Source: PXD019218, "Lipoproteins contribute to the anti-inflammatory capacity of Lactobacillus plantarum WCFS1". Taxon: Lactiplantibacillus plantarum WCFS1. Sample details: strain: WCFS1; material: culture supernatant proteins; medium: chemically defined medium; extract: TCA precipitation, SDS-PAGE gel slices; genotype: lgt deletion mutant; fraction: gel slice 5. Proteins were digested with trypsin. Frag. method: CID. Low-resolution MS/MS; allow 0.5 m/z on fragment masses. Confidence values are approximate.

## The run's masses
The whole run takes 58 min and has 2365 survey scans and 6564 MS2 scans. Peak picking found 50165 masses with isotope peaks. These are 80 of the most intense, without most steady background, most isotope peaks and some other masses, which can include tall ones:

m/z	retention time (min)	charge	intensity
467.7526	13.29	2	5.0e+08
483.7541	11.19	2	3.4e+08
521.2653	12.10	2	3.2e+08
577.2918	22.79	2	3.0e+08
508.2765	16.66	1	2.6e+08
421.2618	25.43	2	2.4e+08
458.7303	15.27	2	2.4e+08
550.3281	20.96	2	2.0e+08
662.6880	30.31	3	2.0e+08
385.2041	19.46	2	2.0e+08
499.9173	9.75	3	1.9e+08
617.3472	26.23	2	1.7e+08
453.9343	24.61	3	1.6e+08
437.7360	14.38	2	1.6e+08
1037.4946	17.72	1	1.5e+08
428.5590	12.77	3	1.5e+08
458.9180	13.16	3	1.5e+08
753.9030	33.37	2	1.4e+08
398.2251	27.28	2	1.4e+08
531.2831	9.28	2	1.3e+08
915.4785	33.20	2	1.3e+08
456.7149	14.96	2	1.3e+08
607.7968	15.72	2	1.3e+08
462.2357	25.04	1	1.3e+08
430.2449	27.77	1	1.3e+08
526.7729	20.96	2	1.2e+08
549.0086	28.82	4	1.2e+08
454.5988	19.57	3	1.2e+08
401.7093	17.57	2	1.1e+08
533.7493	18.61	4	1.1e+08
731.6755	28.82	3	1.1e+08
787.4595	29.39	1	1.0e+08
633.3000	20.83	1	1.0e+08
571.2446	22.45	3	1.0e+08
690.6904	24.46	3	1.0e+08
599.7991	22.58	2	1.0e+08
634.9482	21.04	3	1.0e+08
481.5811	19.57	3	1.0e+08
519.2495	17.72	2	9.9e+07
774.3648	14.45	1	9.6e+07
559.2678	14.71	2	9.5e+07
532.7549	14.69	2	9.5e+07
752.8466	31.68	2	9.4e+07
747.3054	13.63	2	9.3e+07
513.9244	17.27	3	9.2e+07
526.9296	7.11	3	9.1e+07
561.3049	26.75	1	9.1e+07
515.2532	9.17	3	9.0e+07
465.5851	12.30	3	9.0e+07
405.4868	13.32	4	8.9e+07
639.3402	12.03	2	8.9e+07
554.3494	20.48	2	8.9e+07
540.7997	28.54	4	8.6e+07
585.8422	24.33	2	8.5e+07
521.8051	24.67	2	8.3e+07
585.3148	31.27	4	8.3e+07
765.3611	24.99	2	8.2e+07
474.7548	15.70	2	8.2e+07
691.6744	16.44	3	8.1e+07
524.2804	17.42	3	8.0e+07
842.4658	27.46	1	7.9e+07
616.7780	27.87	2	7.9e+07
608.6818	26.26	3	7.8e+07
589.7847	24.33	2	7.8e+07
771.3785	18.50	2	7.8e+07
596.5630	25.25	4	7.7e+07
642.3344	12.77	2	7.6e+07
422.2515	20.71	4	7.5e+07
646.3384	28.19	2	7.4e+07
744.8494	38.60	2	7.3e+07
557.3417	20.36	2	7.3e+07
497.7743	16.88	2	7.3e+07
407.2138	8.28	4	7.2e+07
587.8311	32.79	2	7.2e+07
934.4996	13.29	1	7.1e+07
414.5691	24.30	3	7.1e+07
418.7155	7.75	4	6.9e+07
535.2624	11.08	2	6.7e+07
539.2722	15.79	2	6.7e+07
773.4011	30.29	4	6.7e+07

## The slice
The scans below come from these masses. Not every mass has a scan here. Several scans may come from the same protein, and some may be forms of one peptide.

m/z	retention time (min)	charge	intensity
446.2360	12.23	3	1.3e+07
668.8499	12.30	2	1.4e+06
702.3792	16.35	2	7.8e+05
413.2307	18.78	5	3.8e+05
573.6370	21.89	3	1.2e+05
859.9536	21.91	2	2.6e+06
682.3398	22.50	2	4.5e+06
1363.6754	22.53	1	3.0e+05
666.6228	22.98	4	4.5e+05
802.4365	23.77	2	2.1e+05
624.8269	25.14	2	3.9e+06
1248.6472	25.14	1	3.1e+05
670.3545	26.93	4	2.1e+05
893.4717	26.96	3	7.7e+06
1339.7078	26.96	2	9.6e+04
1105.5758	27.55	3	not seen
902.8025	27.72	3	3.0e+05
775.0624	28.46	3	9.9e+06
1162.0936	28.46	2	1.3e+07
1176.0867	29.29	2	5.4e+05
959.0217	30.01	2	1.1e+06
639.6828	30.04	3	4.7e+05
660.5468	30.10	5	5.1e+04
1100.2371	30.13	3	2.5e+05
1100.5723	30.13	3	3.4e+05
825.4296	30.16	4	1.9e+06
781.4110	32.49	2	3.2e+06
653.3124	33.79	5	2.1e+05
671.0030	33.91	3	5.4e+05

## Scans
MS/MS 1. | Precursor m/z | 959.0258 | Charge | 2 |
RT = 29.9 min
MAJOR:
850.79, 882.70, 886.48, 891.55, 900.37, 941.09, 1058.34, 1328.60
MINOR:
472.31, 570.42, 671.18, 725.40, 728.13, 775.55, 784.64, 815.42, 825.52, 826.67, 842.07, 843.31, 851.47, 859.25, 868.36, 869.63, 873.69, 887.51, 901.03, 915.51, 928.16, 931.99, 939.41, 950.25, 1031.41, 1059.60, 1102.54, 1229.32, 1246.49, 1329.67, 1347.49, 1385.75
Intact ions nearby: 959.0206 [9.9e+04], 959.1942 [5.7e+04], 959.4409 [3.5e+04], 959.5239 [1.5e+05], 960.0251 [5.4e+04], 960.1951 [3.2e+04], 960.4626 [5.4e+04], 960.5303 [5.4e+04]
Call: LNKTLTGSAATGNVGSIDVV
Confidence: firm
Source protein: Lipoprotein, FMN-binding protein (lp_1070, F9UMN8)
Peak annotations: [(850.79, "b18++"), (1328.60, "b14"), (900.37, "b19++"), (886.48, "b9"), (1058.34, "b11"), (1031.41, "y11"), (1347.49, "y15"), (1246.49, "y14"), (671.18, "b6"), (859.25, "y9"), (815.42, "b8"), (1329.67, "b14 isotope"), (728.13, "b7"), (570.42, "b5"), (1385.75, "b15"), (1229.32, "b13 or y14-NH3"), (868.36, "b9-H2O"), (939.41, "b10-H2O"), (1102.54, "y12"), (887.51, "b9 isotope")]

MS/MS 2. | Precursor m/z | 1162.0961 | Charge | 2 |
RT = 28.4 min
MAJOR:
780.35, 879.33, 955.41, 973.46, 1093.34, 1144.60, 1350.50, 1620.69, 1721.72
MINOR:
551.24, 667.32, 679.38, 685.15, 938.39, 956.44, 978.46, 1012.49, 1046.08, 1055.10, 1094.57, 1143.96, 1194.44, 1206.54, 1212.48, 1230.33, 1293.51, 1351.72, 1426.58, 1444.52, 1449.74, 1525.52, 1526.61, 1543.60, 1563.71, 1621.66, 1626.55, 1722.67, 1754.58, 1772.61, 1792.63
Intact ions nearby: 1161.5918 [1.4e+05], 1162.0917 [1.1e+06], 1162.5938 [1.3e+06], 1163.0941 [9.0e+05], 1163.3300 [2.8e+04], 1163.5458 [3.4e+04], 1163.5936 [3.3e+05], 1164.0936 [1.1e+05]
Call: TLTGSAATGNVGSIDVVTGATESSK
Confidence: firm
Source protein: Lipoprotein, FMN-binding protein (lp_1070, F9UMN8)
Peak annotations: [(1350.50, "y14"), (780.35, "y8"), (1093.34, "y11"), (879.33, "y9"), (1620.69, "y17"), (1721.72, "y18"), (973.46, "b11"), (955.41, "b11-H2O"), (1055.10, "y23++"), (679.38, "y7"), (1449.74, "y15"), (551.24, "y5"), (1212.48, "b14-H2O"), (1543.60, "b17"), (978.46, "y10"), (1293.51, "y13"), (1772.61, "b20"), (1444.52, "b16"), (1563.71, "y16"), (1792.63, "y19"), (1426.58, "b16-H2O"), (1206.54, "y12"), (1230.33, "b14"), (1722.67, "y18 isotope"), (1046.08, "y23-H2O++"), (685.15, "b8-H2O"), (1012.49, "b12-H2O"), (1621.66, "y17 isotope")]

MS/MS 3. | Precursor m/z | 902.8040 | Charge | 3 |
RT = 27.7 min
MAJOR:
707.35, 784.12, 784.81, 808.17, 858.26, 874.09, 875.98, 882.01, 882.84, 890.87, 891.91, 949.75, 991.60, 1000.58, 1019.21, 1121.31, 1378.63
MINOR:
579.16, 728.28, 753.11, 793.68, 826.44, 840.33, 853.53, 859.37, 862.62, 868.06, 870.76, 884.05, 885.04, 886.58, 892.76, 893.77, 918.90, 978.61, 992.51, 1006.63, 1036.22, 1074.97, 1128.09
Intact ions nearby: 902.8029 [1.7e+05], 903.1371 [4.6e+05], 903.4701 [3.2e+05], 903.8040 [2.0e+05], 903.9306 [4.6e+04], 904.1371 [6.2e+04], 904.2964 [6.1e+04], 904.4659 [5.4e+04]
Call: LNKTLTGSAATGNVGSIDVVTGATESS[Formyl]K
Confidence: speculative
Other candidates: LNKTLTGSAATGNVGSIDVVTGATES[Formyl]SK - speculative
Source protein: Lipoprotein, FMN-binding protein (lp_1070, F9UMN8), if the peptide is right
Peak annotations under the best match: [(808.17, "y8"), (707.35, "y7"), (1000.58, "b21++"), (1121.31, "y11"), (1378.63, "y14"), (949.75, "b20++"), (991.60, "b21-H2O++"), (1006.63, "y10"), (579.16, "y5"), (886.58, "b9"), (793.68, "b17++"), (728.28, "b7")]

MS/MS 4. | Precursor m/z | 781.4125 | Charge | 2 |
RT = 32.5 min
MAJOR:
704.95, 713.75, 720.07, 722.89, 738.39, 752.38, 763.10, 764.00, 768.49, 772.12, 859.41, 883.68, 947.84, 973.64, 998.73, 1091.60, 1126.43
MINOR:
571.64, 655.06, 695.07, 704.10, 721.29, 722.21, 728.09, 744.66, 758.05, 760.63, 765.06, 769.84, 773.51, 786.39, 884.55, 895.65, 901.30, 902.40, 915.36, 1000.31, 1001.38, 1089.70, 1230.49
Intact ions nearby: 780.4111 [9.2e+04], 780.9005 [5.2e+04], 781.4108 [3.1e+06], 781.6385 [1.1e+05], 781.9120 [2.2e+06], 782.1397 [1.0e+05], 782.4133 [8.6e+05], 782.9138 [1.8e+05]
Against scan 2, this peptide measures about 761.37 Da lighter. Shared peaks include scan 2's b11 and b14. Shifted by that mass: that scan's y17 to 859.41 (y9 here).
Call: TLTGSAATGNVGSIDVV
Confidence: tentative
Source protein: Lipoprotein, FMN-binding protein (lp_1070, F9UMN8), if the peptide is right
Peak annotations: [(772.12, "prec-H2O++"), (973.64, "b11"), (859.41, "y9"), (1230.49, "b14")]

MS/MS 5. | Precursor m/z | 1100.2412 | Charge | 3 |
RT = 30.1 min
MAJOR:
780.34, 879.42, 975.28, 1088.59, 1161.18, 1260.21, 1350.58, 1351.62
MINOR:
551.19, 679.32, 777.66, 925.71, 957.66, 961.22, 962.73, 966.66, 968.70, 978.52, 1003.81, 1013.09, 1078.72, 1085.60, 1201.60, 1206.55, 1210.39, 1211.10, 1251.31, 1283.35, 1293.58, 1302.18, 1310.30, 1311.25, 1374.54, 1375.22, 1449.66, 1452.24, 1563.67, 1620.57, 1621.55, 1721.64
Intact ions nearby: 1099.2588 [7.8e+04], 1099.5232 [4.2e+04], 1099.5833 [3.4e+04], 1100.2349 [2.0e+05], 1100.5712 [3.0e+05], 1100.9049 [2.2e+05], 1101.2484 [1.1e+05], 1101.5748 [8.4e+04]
Against scan 2, this peptide measures about 975.52 Da heavier. Recurring here: scan 2's y9, y10, y12, y13, y14, y15, y16 and y18.
Call: TYMPKLNKTLTGSAATGNVGSIDVVTGATESSK
Confidence: good
Source protein: Lipoprotein, FMN-binding protein (lp_1070, F9UMN8)
Peak annotations: [(1350.58, "y14"), (975.28, "b19++"), (780.34, "y8"), (879.42, "y9"), (1260.21, "b25++"), (1351.62, "y14 isotope"), (1161.18, "b23++"), (1293.58, "y13"), (978.52, "y10"), (968.70, "y30+++"), (1206.55, "y12"), (679.32, "y7"), (1452.24, "y30++"), (1283.35, "y27++"), (1211.10, "b24++"), (925.71, "b18++"), (1721.64, "y18"), (1449.66, "y15"), (551.19, "y5"), (1563.67, "y16"), (1251.31, "b25-H2O++"), (1374.54, "b28++"), (1201.60, "b24-H2O++")]

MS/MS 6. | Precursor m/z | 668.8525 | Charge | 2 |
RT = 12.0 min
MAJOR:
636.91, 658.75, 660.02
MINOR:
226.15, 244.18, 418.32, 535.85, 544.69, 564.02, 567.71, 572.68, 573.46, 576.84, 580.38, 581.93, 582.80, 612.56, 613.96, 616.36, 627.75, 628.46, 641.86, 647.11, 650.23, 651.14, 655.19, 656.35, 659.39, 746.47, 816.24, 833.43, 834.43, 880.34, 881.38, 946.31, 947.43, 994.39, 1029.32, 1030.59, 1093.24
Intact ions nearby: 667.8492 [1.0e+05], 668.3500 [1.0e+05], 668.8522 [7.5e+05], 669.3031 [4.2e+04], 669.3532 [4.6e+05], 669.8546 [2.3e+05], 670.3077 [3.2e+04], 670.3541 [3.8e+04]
Call: IAGTNPKTYM[Oxidation]PK
Confidence: firm
Source protein: Lipoprotein, FMN-binding protein (lp_1070, F9UMN8)
Peak annotations: [(660.02, "prec-H2O++"), (880.34, "y7"), (576.84, "y10++"), (612.56, "y11++"), (655.19, "y5"), (881.38, "y7 isotope"), (994.39, "y8"), (244.18, "y2"), (946.31, "b9"), (567.71, "y10-H2O++"), (226.15, "y2-H2O")]

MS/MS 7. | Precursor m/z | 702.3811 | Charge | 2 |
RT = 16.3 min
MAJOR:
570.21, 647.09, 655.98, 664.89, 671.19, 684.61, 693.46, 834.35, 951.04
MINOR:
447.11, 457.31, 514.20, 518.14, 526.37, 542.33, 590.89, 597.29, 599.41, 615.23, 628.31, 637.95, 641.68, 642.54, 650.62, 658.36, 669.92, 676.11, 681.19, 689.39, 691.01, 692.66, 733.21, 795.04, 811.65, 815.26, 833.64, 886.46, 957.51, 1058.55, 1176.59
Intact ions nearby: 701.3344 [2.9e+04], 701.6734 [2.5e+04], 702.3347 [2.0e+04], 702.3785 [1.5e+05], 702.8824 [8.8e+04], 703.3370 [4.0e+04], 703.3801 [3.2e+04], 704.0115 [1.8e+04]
Compared with scan 1, the neutral mass is about 513.29 Da lighter. Recurring here: scan 1's b5, b6, b8, b9 and b11. Shifted by that mass: that scan's y11 to 518.14 (y6 here), y14 to 733.21 (y9 here), y15 to 834.35 (y10 here).
Call: LNKTLTGSAATGNVG
Confidence: firm
Source protein: Lipoprotein, FMN-binding protein (lp_1070, F9UMN8)
Peak annotations: [(693.46, "prec-H2O++"), (664.89, "b14++"), (570.21, "b5"), (834.35, "y10"), (671.19, "b6"), (815.26, "b8"), (957.51, "b10"), (1058.55, "b11"), (733.21, "y9"), (886.46, "b9"), (518.14, "y6"), (1176.59, "y13"), (447.11, "y5"), (542.33, "a5"), (676.11, "y8"), (457.31, "b4")]

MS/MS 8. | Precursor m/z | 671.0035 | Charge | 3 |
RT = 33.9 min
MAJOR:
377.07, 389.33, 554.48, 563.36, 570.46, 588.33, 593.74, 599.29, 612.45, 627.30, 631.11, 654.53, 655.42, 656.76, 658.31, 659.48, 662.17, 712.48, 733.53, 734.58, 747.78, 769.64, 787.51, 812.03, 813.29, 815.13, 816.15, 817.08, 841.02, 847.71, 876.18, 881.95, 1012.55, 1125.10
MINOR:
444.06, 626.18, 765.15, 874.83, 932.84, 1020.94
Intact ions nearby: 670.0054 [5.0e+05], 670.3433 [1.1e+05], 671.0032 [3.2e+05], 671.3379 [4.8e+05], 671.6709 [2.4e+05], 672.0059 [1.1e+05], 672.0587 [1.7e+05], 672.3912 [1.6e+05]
Call: TFQN[Deamidated]YTQQLVQAAQAGNK
Confidence: speculative
Other candidates: TFQNYTQQ[Deamidated]LVQAAQAGNK - speculative; TFQNYTQ[Deamidated]QLVQAAQAGNK - speculative; TFQ[Deamidated]NYTQQLVQAAQAGNK - speculative
Source protein: Lipoprotein, FMN-binding protein (lp_1070, F9UMN8)
Peak annotations under the best match: [(712.48, "b12++"), (659.48, "y7"), (787.51, "y8"), (747.78, "b13++"), (876.18, "b16++"), (389.33, "y4"), (881.95, "y16++"), (588.33, "y6"), (812.03, "b14++"), (570.46, "y6-H2O"), (847.71, "b15++"), (1012.55, "b8"), (554.48, "b9-H2O++"), (563.36, "b9++"), (444.06, "y9++")]

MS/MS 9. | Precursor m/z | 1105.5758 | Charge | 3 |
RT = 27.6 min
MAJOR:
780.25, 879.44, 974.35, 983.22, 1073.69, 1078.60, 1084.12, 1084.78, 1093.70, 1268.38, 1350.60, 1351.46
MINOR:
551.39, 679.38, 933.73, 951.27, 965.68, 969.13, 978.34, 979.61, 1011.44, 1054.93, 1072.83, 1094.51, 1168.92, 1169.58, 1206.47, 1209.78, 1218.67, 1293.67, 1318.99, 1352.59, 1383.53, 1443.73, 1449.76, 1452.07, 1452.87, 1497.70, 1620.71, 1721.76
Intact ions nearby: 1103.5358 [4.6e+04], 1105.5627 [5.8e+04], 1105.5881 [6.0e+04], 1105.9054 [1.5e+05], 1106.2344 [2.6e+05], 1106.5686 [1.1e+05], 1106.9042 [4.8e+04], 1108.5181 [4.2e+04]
Relative to scan 5, this peptide measures about 16.00 Da heavier. Shared peaks include scan 5's y8, y9, y10, y13, y14, y15, y18 and y30++. Shifted by that mass, divided by the ion's charge: that scan's b18++ to 933.73, b19++ to 983.22, b23++ to 1169.58, b24++ to 1218.67, b25++ to 1268.38.
Call: TYM[Oxidation]PKLNKTLTGSAATGNVGSIDVVTGATESSK
Confidence: good
Source protein: Lipoprotein, FMN-binding protein (lp_1070, F9UMN8)
Peak annotations: [(1350.60, "y14"), (1093.70, "y11 or b9"), (983.22, "b19++"), (1351.46, "y14 isotope"), (780.25, "y8"), (879.44, "y9"), (1268.38, "b25++"), (1620.71, "y17"), (1206.47, "y12 or b10"), (1452.07, "y30++"), (978.34, "y10"), (1293.67, "y13"), (933.73, "b18++"), (1318.99, "b26++"), (1169.58, "b23++"), (1218.67, "b24++"), (1449.76, "y15"), (1054.93, "y23++ or b21++"), (1011.44, "b20++"), (679.38, "y7"), (1721.76, "y18"), (551.39, "y5"), (1497.70, "b30++"), (1209.78, "b24-H2O++")]

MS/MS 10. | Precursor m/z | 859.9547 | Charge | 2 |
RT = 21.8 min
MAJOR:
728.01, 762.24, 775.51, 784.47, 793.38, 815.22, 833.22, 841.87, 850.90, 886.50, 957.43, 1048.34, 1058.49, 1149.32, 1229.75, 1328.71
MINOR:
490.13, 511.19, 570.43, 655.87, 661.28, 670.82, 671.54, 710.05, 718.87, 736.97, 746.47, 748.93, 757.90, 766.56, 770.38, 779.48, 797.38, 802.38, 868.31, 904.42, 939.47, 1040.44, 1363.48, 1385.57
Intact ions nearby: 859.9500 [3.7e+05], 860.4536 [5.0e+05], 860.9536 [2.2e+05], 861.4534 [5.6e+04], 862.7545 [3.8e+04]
Relative to scan 1, the neutral mass is about 198.14 Da lighter. Shared peaks include scan 1's b5, b6, b9, b11, b14 and b15. Moved by the same mass: scan 1's y9 to 661.28 (y7 here), y11 to 833.22 (y9 here), y12 to 904.42 (y10 here), y14 to 1048.34 (y12 here), y15 to 1149.32 (y13 here).
Call: LNKTLTGSAATGNVGSID
Confidence: firm
Source protein: Lipoprotein, FMN-binding protein (lp_1070, F9UMN8)
Peak annotations: [(850.90, "prec-H2O++"), (957.43, "b10"), (762.24, "y8"), (1058.49, "b11"), (793.38, "b17++"), (1328.71, "b14"), (1149.32, "y13"), (833.22, "y9"), (886.50, "b9"), (1048.34, "y12"), (815.22, "b8 or y9-H2O"), (1229.75, "b13"), (671.54, "b6"), (904.42, "y10"), (570.43, "b5"), (1363.48, "y15"), (661.28, "y7"), (736.97, "b16++"), (1385.57, "b15"), (797.38, "b8-H2O"), (1040.44, "b11-H2O"), (868.31, "b9-H2O"), (746.47, "y16++"), (939.47, "b10-H2O"), (490.13, "y5")]

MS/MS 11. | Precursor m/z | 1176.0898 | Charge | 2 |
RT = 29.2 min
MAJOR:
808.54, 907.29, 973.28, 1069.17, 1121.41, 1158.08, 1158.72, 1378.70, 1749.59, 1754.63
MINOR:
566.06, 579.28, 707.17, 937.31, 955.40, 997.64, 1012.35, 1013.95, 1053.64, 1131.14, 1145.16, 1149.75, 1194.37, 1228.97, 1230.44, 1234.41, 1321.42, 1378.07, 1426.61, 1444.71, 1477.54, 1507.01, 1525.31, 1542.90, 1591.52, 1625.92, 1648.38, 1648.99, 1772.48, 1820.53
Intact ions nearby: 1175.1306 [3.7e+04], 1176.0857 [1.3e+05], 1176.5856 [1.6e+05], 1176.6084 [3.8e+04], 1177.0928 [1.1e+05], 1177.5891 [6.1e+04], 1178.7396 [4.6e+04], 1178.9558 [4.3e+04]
Call: TLTGSAATGNVGSIDVVTGATES[Formyl]SK
Confidence: tentative
Other candidates: TLTGSAATGNVGSIDVVTGATESS[Formyl]K - tentative; TLTGSAATGNVGSIDVVTGAT[Formyl]ESSK - speculative
Source protein: Lipoprotein, FMN-binding protein (lp_1070, F9UMN8)
Peak annotations under the best match: [(1121.41, "y11"), (907.29, "y9"), (1378.70, "y14"), (973.28, "b11"), (1749.59, "y18"), (1754.63, "b20-H2O"), (808.54, "y8"), (1069.17, "y23++"), (1820.53, "y19"), (955.40, "b11-H2O"), (1321.42, "y13"), (1477.54, "y15"), (1444.71, "b16"), (579.28, "y5"), (1772.48, "b20"), (1234.41, "y12"), (1230.44, "b14"), (1426.61, "b16-H2O"), (1648.38, "y17"), (707.17, "y7"), (1591.52, "y16"), (1012.35, "b12-H2O")]

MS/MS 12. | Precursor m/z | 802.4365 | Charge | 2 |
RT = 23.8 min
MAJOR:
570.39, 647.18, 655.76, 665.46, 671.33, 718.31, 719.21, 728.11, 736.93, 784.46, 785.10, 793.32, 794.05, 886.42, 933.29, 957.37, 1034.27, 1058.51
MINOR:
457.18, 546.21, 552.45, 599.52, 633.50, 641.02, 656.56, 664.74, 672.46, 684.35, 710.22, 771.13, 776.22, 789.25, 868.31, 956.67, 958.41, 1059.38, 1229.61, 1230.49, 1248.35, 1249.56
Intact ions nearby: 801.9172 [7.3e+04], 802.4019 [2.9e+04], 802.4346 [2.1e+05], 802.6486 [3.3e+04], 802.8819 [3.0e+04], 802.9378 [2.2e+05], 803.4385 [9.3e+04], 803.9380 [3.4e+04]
Compared with scan 10, the neutral mass is about 115.04 Da lighter. Recurring here: that scan's b5, b6, b9, b10, b11 and b13. Moved by the same mass: that scan's y7 to 546.21 (y6 here), y8 to 647.18 (y7 here), y9 to 718.31 (y8 here), y10 to 789.25 (y9 here), y12 to 933.29 (y11 here).
Call: LNKTLTGSAATGNVGSI
Confidence: firm
Source protein: Lipoprotein, FMN-binding protein (lp_1070, F9UMN8)
Peak annotations: [(793.32, "prec-H2O++"), (728.11, "b7"), (647.18, "y7"), (671.33, "b6"), (1058.51, "b11"), (1034.27, "y12"), (957.37, "b10"), (933.29, "y11"), (718.31, "y8"), (886.42, "b9"), (570.39, "b5"), (736.93, "b16++ or y16-H2O++"), (789.25, "y9"), (1229.61, "b13"), (1059.38, "b11 isotope"), (958.41, "b10 isotope"), (1248.35, "y14"), (664.74, "b14++"), (546.21, "y6"), (1230.49, "b13 isotope"), (868.31, "b9-H2O"), (457.18, "b4"), (710.22, "b7-H2O"), (672.46, "b6 isotope")]

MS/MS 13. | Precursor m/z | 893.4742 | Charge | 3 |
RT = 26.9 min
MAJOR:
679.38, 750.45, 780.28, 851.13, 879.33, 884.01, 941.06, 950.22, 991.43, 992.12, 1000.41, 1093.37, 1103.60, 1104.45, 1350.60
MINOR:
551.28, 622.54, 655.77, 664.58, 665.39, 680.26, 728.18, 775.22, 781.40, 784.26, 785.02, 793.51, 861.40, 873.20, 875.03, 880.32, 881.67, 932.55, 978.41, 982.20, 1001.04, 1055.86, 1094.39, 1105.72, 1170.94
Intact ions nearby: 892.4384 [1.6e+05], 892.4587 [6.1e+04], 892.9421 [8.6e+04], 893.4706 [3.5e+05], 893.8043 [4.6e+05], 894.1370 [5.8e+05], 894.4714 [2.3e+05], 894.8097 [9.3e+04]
Relative to scan 2, this peptide measures about 355.22 Da heavier. Recurring here: that scan's y5, y7, y8, y9, y10, y11 and y14.
Call: LNKTLTGSAATGNVGSIDVVTGATESSK
Confidence: good
Source protein: Lipoprotein, FMN-binding protein (lp_1070, F9UMN8)
Peak annotations: [(679.38, "y7"), (780.28, "y8"), (879.33, "y9"), (1093.37, "y11"), (1350.60, "y14"), (941.06, "b20-H2O++"), (851.13, "b18++"), (1000.41, "b21++"), (950.22, "b20++"), (991.43, "b21-H2O++"), (932.55, "y20++"), (978.41, "y10"), (1094.39, "y11 isotope"), (781.40, "y8 isotope"), (880.32, "y9 isotope"), (861.40, "y18++ or y9-H2O"), (551.28, "y5"), (793.51, "b17++"), (655.77, "b14-H2O++"), (680.26, "y7 isotope")]

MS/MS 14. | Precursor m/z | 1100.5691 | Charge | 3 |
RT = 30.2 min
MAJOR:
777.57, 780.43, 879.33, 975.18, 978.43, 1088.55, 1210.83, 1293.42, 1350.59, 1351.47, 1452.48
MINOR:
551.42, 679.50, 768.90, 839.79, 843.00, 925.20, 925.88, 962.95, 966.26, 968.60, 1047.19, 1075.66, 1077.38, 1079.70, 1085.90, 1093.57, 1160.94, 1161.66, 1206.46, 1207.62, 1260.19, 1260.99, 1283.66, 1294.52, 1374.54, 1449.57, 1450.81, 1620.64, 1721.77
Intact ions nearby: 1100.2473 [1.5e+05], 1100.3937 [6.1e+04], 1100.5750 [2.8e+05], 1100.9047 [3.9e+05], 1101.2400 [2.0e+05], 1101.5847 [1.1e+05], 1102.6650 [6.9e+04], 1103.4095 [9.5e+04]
Call: TYMPKLNKTLTGSAATGNVGSIDVVTGATESSK at M+1
Confidence: fair
Other candidates: TYMPKLNKTLTGSAATGN[Deamidated]VGSIDVVTGATESSK - speculative
Source protein: Lipoprotein, FMN-binding protein (lp_1070, F9UMN8)
Peak annotations under the best match: [(1350.59, "y14"), (975.18, "b19++"), (1351.47, "y14 isotope"), (879.33, "y9"), (780.43, "y8"), (1452.48, "y30++"), (978.43, "y10"), (1210.83, "b24++"), (1293.42, "y13"), (1260.19, "b25++"), (1449.57, "y15"), (1721.77, "y18"), (1160.94, "b23++"), (968.60, "y30+++"), (1620.64, "y17"), (1206.46, "y12"), (1093.57, "y11"), (925.20, "b18++"), (1294.52, "y13 isotope"), (1077.38, "b9"), (1374.54, "b28++"), (839.79, "b16++"), (551.42, "y5"), (1047.19, "b21++"), (1207.62, "y12 isotope")]

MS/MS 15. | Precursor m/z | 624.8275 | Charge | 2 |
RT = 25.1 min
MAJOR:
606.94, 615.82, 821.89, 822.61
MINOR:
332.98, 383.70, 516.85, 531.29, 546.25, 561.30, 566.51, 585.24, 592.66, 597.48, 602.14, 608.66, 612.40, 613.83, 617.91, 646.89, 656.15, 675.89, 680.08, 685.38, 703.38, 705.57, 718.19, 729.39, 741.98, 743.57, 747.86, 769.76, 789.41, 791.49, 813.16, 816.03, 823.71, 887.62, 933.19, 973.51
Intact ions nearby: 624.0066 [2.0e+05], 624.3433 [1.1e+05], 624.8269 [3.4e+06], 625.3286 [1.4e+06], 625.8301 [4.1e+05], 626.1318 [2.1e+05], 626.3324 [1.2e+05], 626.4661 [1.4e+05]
Compared with scan 12, the neutral mass is about 355.22 Da lighter. Recurring here: that scan's y6, y8, y9 and y11. Moved by the same mass: that scan's b9 to 531.29 (b6 here), b10 to 602.14 (b7 here), b11 to 703.38 (b8 here).
Call: TLTGSAATGNVGSI
Confidence: good
Source protein: Lipoprotein, FMN-binding protein (lp_1070, F9UMN8)
Peak annotations: [(615.82, "prec-H2O++"), (973.51, "b11"), (602.14, "b7"), (933.19, "y11"), (546.25, "y6"), (718.19, "y8"), (531.29, "b6"), (685.38, "b8-H2O"), (789.41, "y9"), (703.38, "b8")]

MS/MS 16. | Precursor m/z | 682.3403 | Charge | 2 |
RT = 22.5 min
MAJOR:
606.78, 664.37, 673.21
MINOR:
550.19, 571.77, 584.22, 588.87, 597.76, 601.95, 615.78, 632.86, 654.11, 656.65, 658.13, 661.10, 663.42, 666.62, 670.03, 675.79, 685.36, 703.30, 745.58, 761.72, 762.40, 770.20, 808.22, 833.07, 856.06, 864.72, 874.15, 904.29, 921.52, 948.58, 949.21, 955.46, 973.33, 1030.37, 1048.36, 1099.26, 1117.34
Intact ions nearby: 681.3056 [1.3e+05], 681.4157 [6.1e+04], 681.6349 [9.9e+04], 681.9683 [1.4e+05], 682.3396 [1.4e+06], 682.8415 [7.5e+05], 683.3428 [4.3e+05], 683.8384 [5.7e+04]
Against scan 15, this peptide measures about 115.03 Da heavier. The peaks in common include scan 15's b7, b8 and b11. Shifted by that mass: that scan's y6 to 661.10 (y7 here), y8 to 833.07 (y9 here), y9 to 904.29 (y10 here), y11 to 1048.36 (y12 here).
Call: TLTGSAATGNVGSID
Confidence: firm
Source protein: Lipoprotein, FMN-binding protein (lp_1070, F9UMN8)
Peak annotations: [(673.21, "prec-H2O++"), (661.10, "y7"), (973.33, "b11"), (703.30, "b8"), (601.95, "b7"), (762.40, "y8"), (1099.26, "b13-H2O"), (833.07, "y9"), (1117.34, "b13"), (584.22, "b7-H2O"), (1048.36, "y12"), (874.15, "b10"), (904.29, "y10"), (955.46, "b11-H2O")]

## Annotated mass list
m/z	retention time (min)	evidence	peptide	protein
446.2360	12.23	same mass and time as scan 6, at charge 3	IAGTNPKTYM[Oxidation]PK	Lipoprotein, FMN-binding protein (F9UMN8)
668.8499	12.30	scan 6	IAGTNPKTYM[Oxidation]PK	Lipoprotein, FMN-binding protein (F9UMN8)
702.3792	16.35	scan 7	LNKTLTGSAATGNVG	Lipoprotein, FMN-binding protein (F9UMN8)
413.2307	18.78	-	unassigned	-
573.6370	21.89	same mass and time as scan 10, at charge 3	LNKTLTGSAATGNVGSID	Lipoprotein, FMN-binding protein (F9UMN8)
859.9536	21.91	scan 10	LNKTLTGSAATGNVGSID	Lipoprotein, FMN-binding protein (F9UMN8)
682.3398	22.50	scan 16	TLTGSAATGNVGSID	Lipoprotein, FMN-binding protein (F9UMN8)
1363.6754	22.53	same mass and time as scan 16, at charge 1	TLTGSAATGNVGSID	Lipoprotein, FMN-binding protein (F9UMN8)
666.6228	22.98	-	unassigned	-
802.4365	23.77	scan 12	LNKTLTGSAATGNVGSI	Lipoprotein, FMN-binding protein (F9UMN8)
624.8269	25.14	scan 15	TLTGSAATGNVGSI	Lipoprotein, FMN-binding protein (F9UMN8)
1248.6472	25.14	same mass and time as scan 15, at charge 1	TLTGSAATGNVGSI	Lipoprotein, FMN-binding protein (F9UMN8)
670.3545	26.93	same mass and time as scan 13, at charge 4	LNKTLTGSAATGNVGSIDVVTGATESSK	Lipoprotein, FMN-binding protein (F9UMN8)
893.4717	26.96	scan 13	LNKTLTGSAATGNVGSIDVVTGATESSK	Lipoprotein, FMN-binding protein (F9UMN8)
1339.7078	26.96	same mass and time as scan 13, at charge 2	LNKTLTGSAATGNVGSIDVVTGATESSK	Lipoprotein, FMN-binding protein (F9UMN8)
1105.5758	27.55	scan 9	TYM[Oxidation]PKLNKTLTGSAATGNVGSIDVVTGATESSK	Lipoprotein, FMN-binding protein (F9UMN8)
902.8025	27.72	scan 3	LNKTLTGSAATGNVGSIDVVTGATESS[Formyl]K (only a guess)	Lipoprotein, FMN-binding protein (F9UMN8), if the peptide is right
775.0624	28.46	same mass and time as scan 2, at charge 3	TLTGSAATGNVGSIDVVTGATESSK	Lipoprotein, FMN-binding protein (F9UMN8)
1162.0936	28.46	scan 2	TLTGSAATGNVGSIDVVTGATESSK	Lipoprotein, FMN-binding protein (F9UMN8)
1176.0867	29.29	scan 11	TLTGSAATGNVGSIDVVTGATES[Formyl]SK (site uncertain)	Lipoprotein, FMN-binding protein (F9UMN8)
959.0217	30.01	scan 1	LNKTLTGSAATGNVGSIDVV	Lipoprotein, FMN-binding protein (F9UMN8)
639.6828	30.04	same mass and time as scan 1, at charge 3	LNKTLTGSAATGNVGSIDVV	Lipoprotein, FMN-binding protein (F9UMN8)
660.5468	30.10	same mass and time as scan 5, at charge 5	TYMPKLNKTLTGSAATGNVGSIDVVTGATESSK	Lipoprotein, FMN-binding protein (F9UMN8)
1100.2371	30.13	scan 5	TYMPKLNKTLTGSAATGNVGSIDVVTGATESSK	Lipoprotein, FMN-binding protein (F9UMN8)
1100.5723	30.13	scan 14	TYMPKLNKTLTGSAATGNVGSIDVVTGATESSK at M+1 (uncertain)	Lipoprotein, FMN-binding protein (F9UMN8)
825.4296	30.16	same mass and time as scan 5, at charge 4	TYMPKLNKTLTGSAATGNVGSIDVVTGATESSK	Lipoprotein, FMN-binding protein (F9UMN8)
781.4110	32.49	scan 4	TLTGSAATGNVGSIDVV (uncertain)	Lipoprotein, FMN-binding protein (F9UMN8), if the peptide is right
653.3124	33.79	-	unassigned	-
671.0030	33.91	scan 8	TFQN[Deamidated]YTQQLVQAAQAGNK (site uncertain)	Lipoprotein, FMN-binding protein (F9UMN8)

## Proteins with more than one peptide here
- Scans 1, 2, 5, 6, 7, 8, 9, 10, 11, 12, 13, 14, 15 and 16: 11 peptides of Lipoprotein, FMN-binding protein (lp_1070, F9UMN8). These scans cover residues 117-174 of its 308 residues. Scans 3 and 4 may belong here too.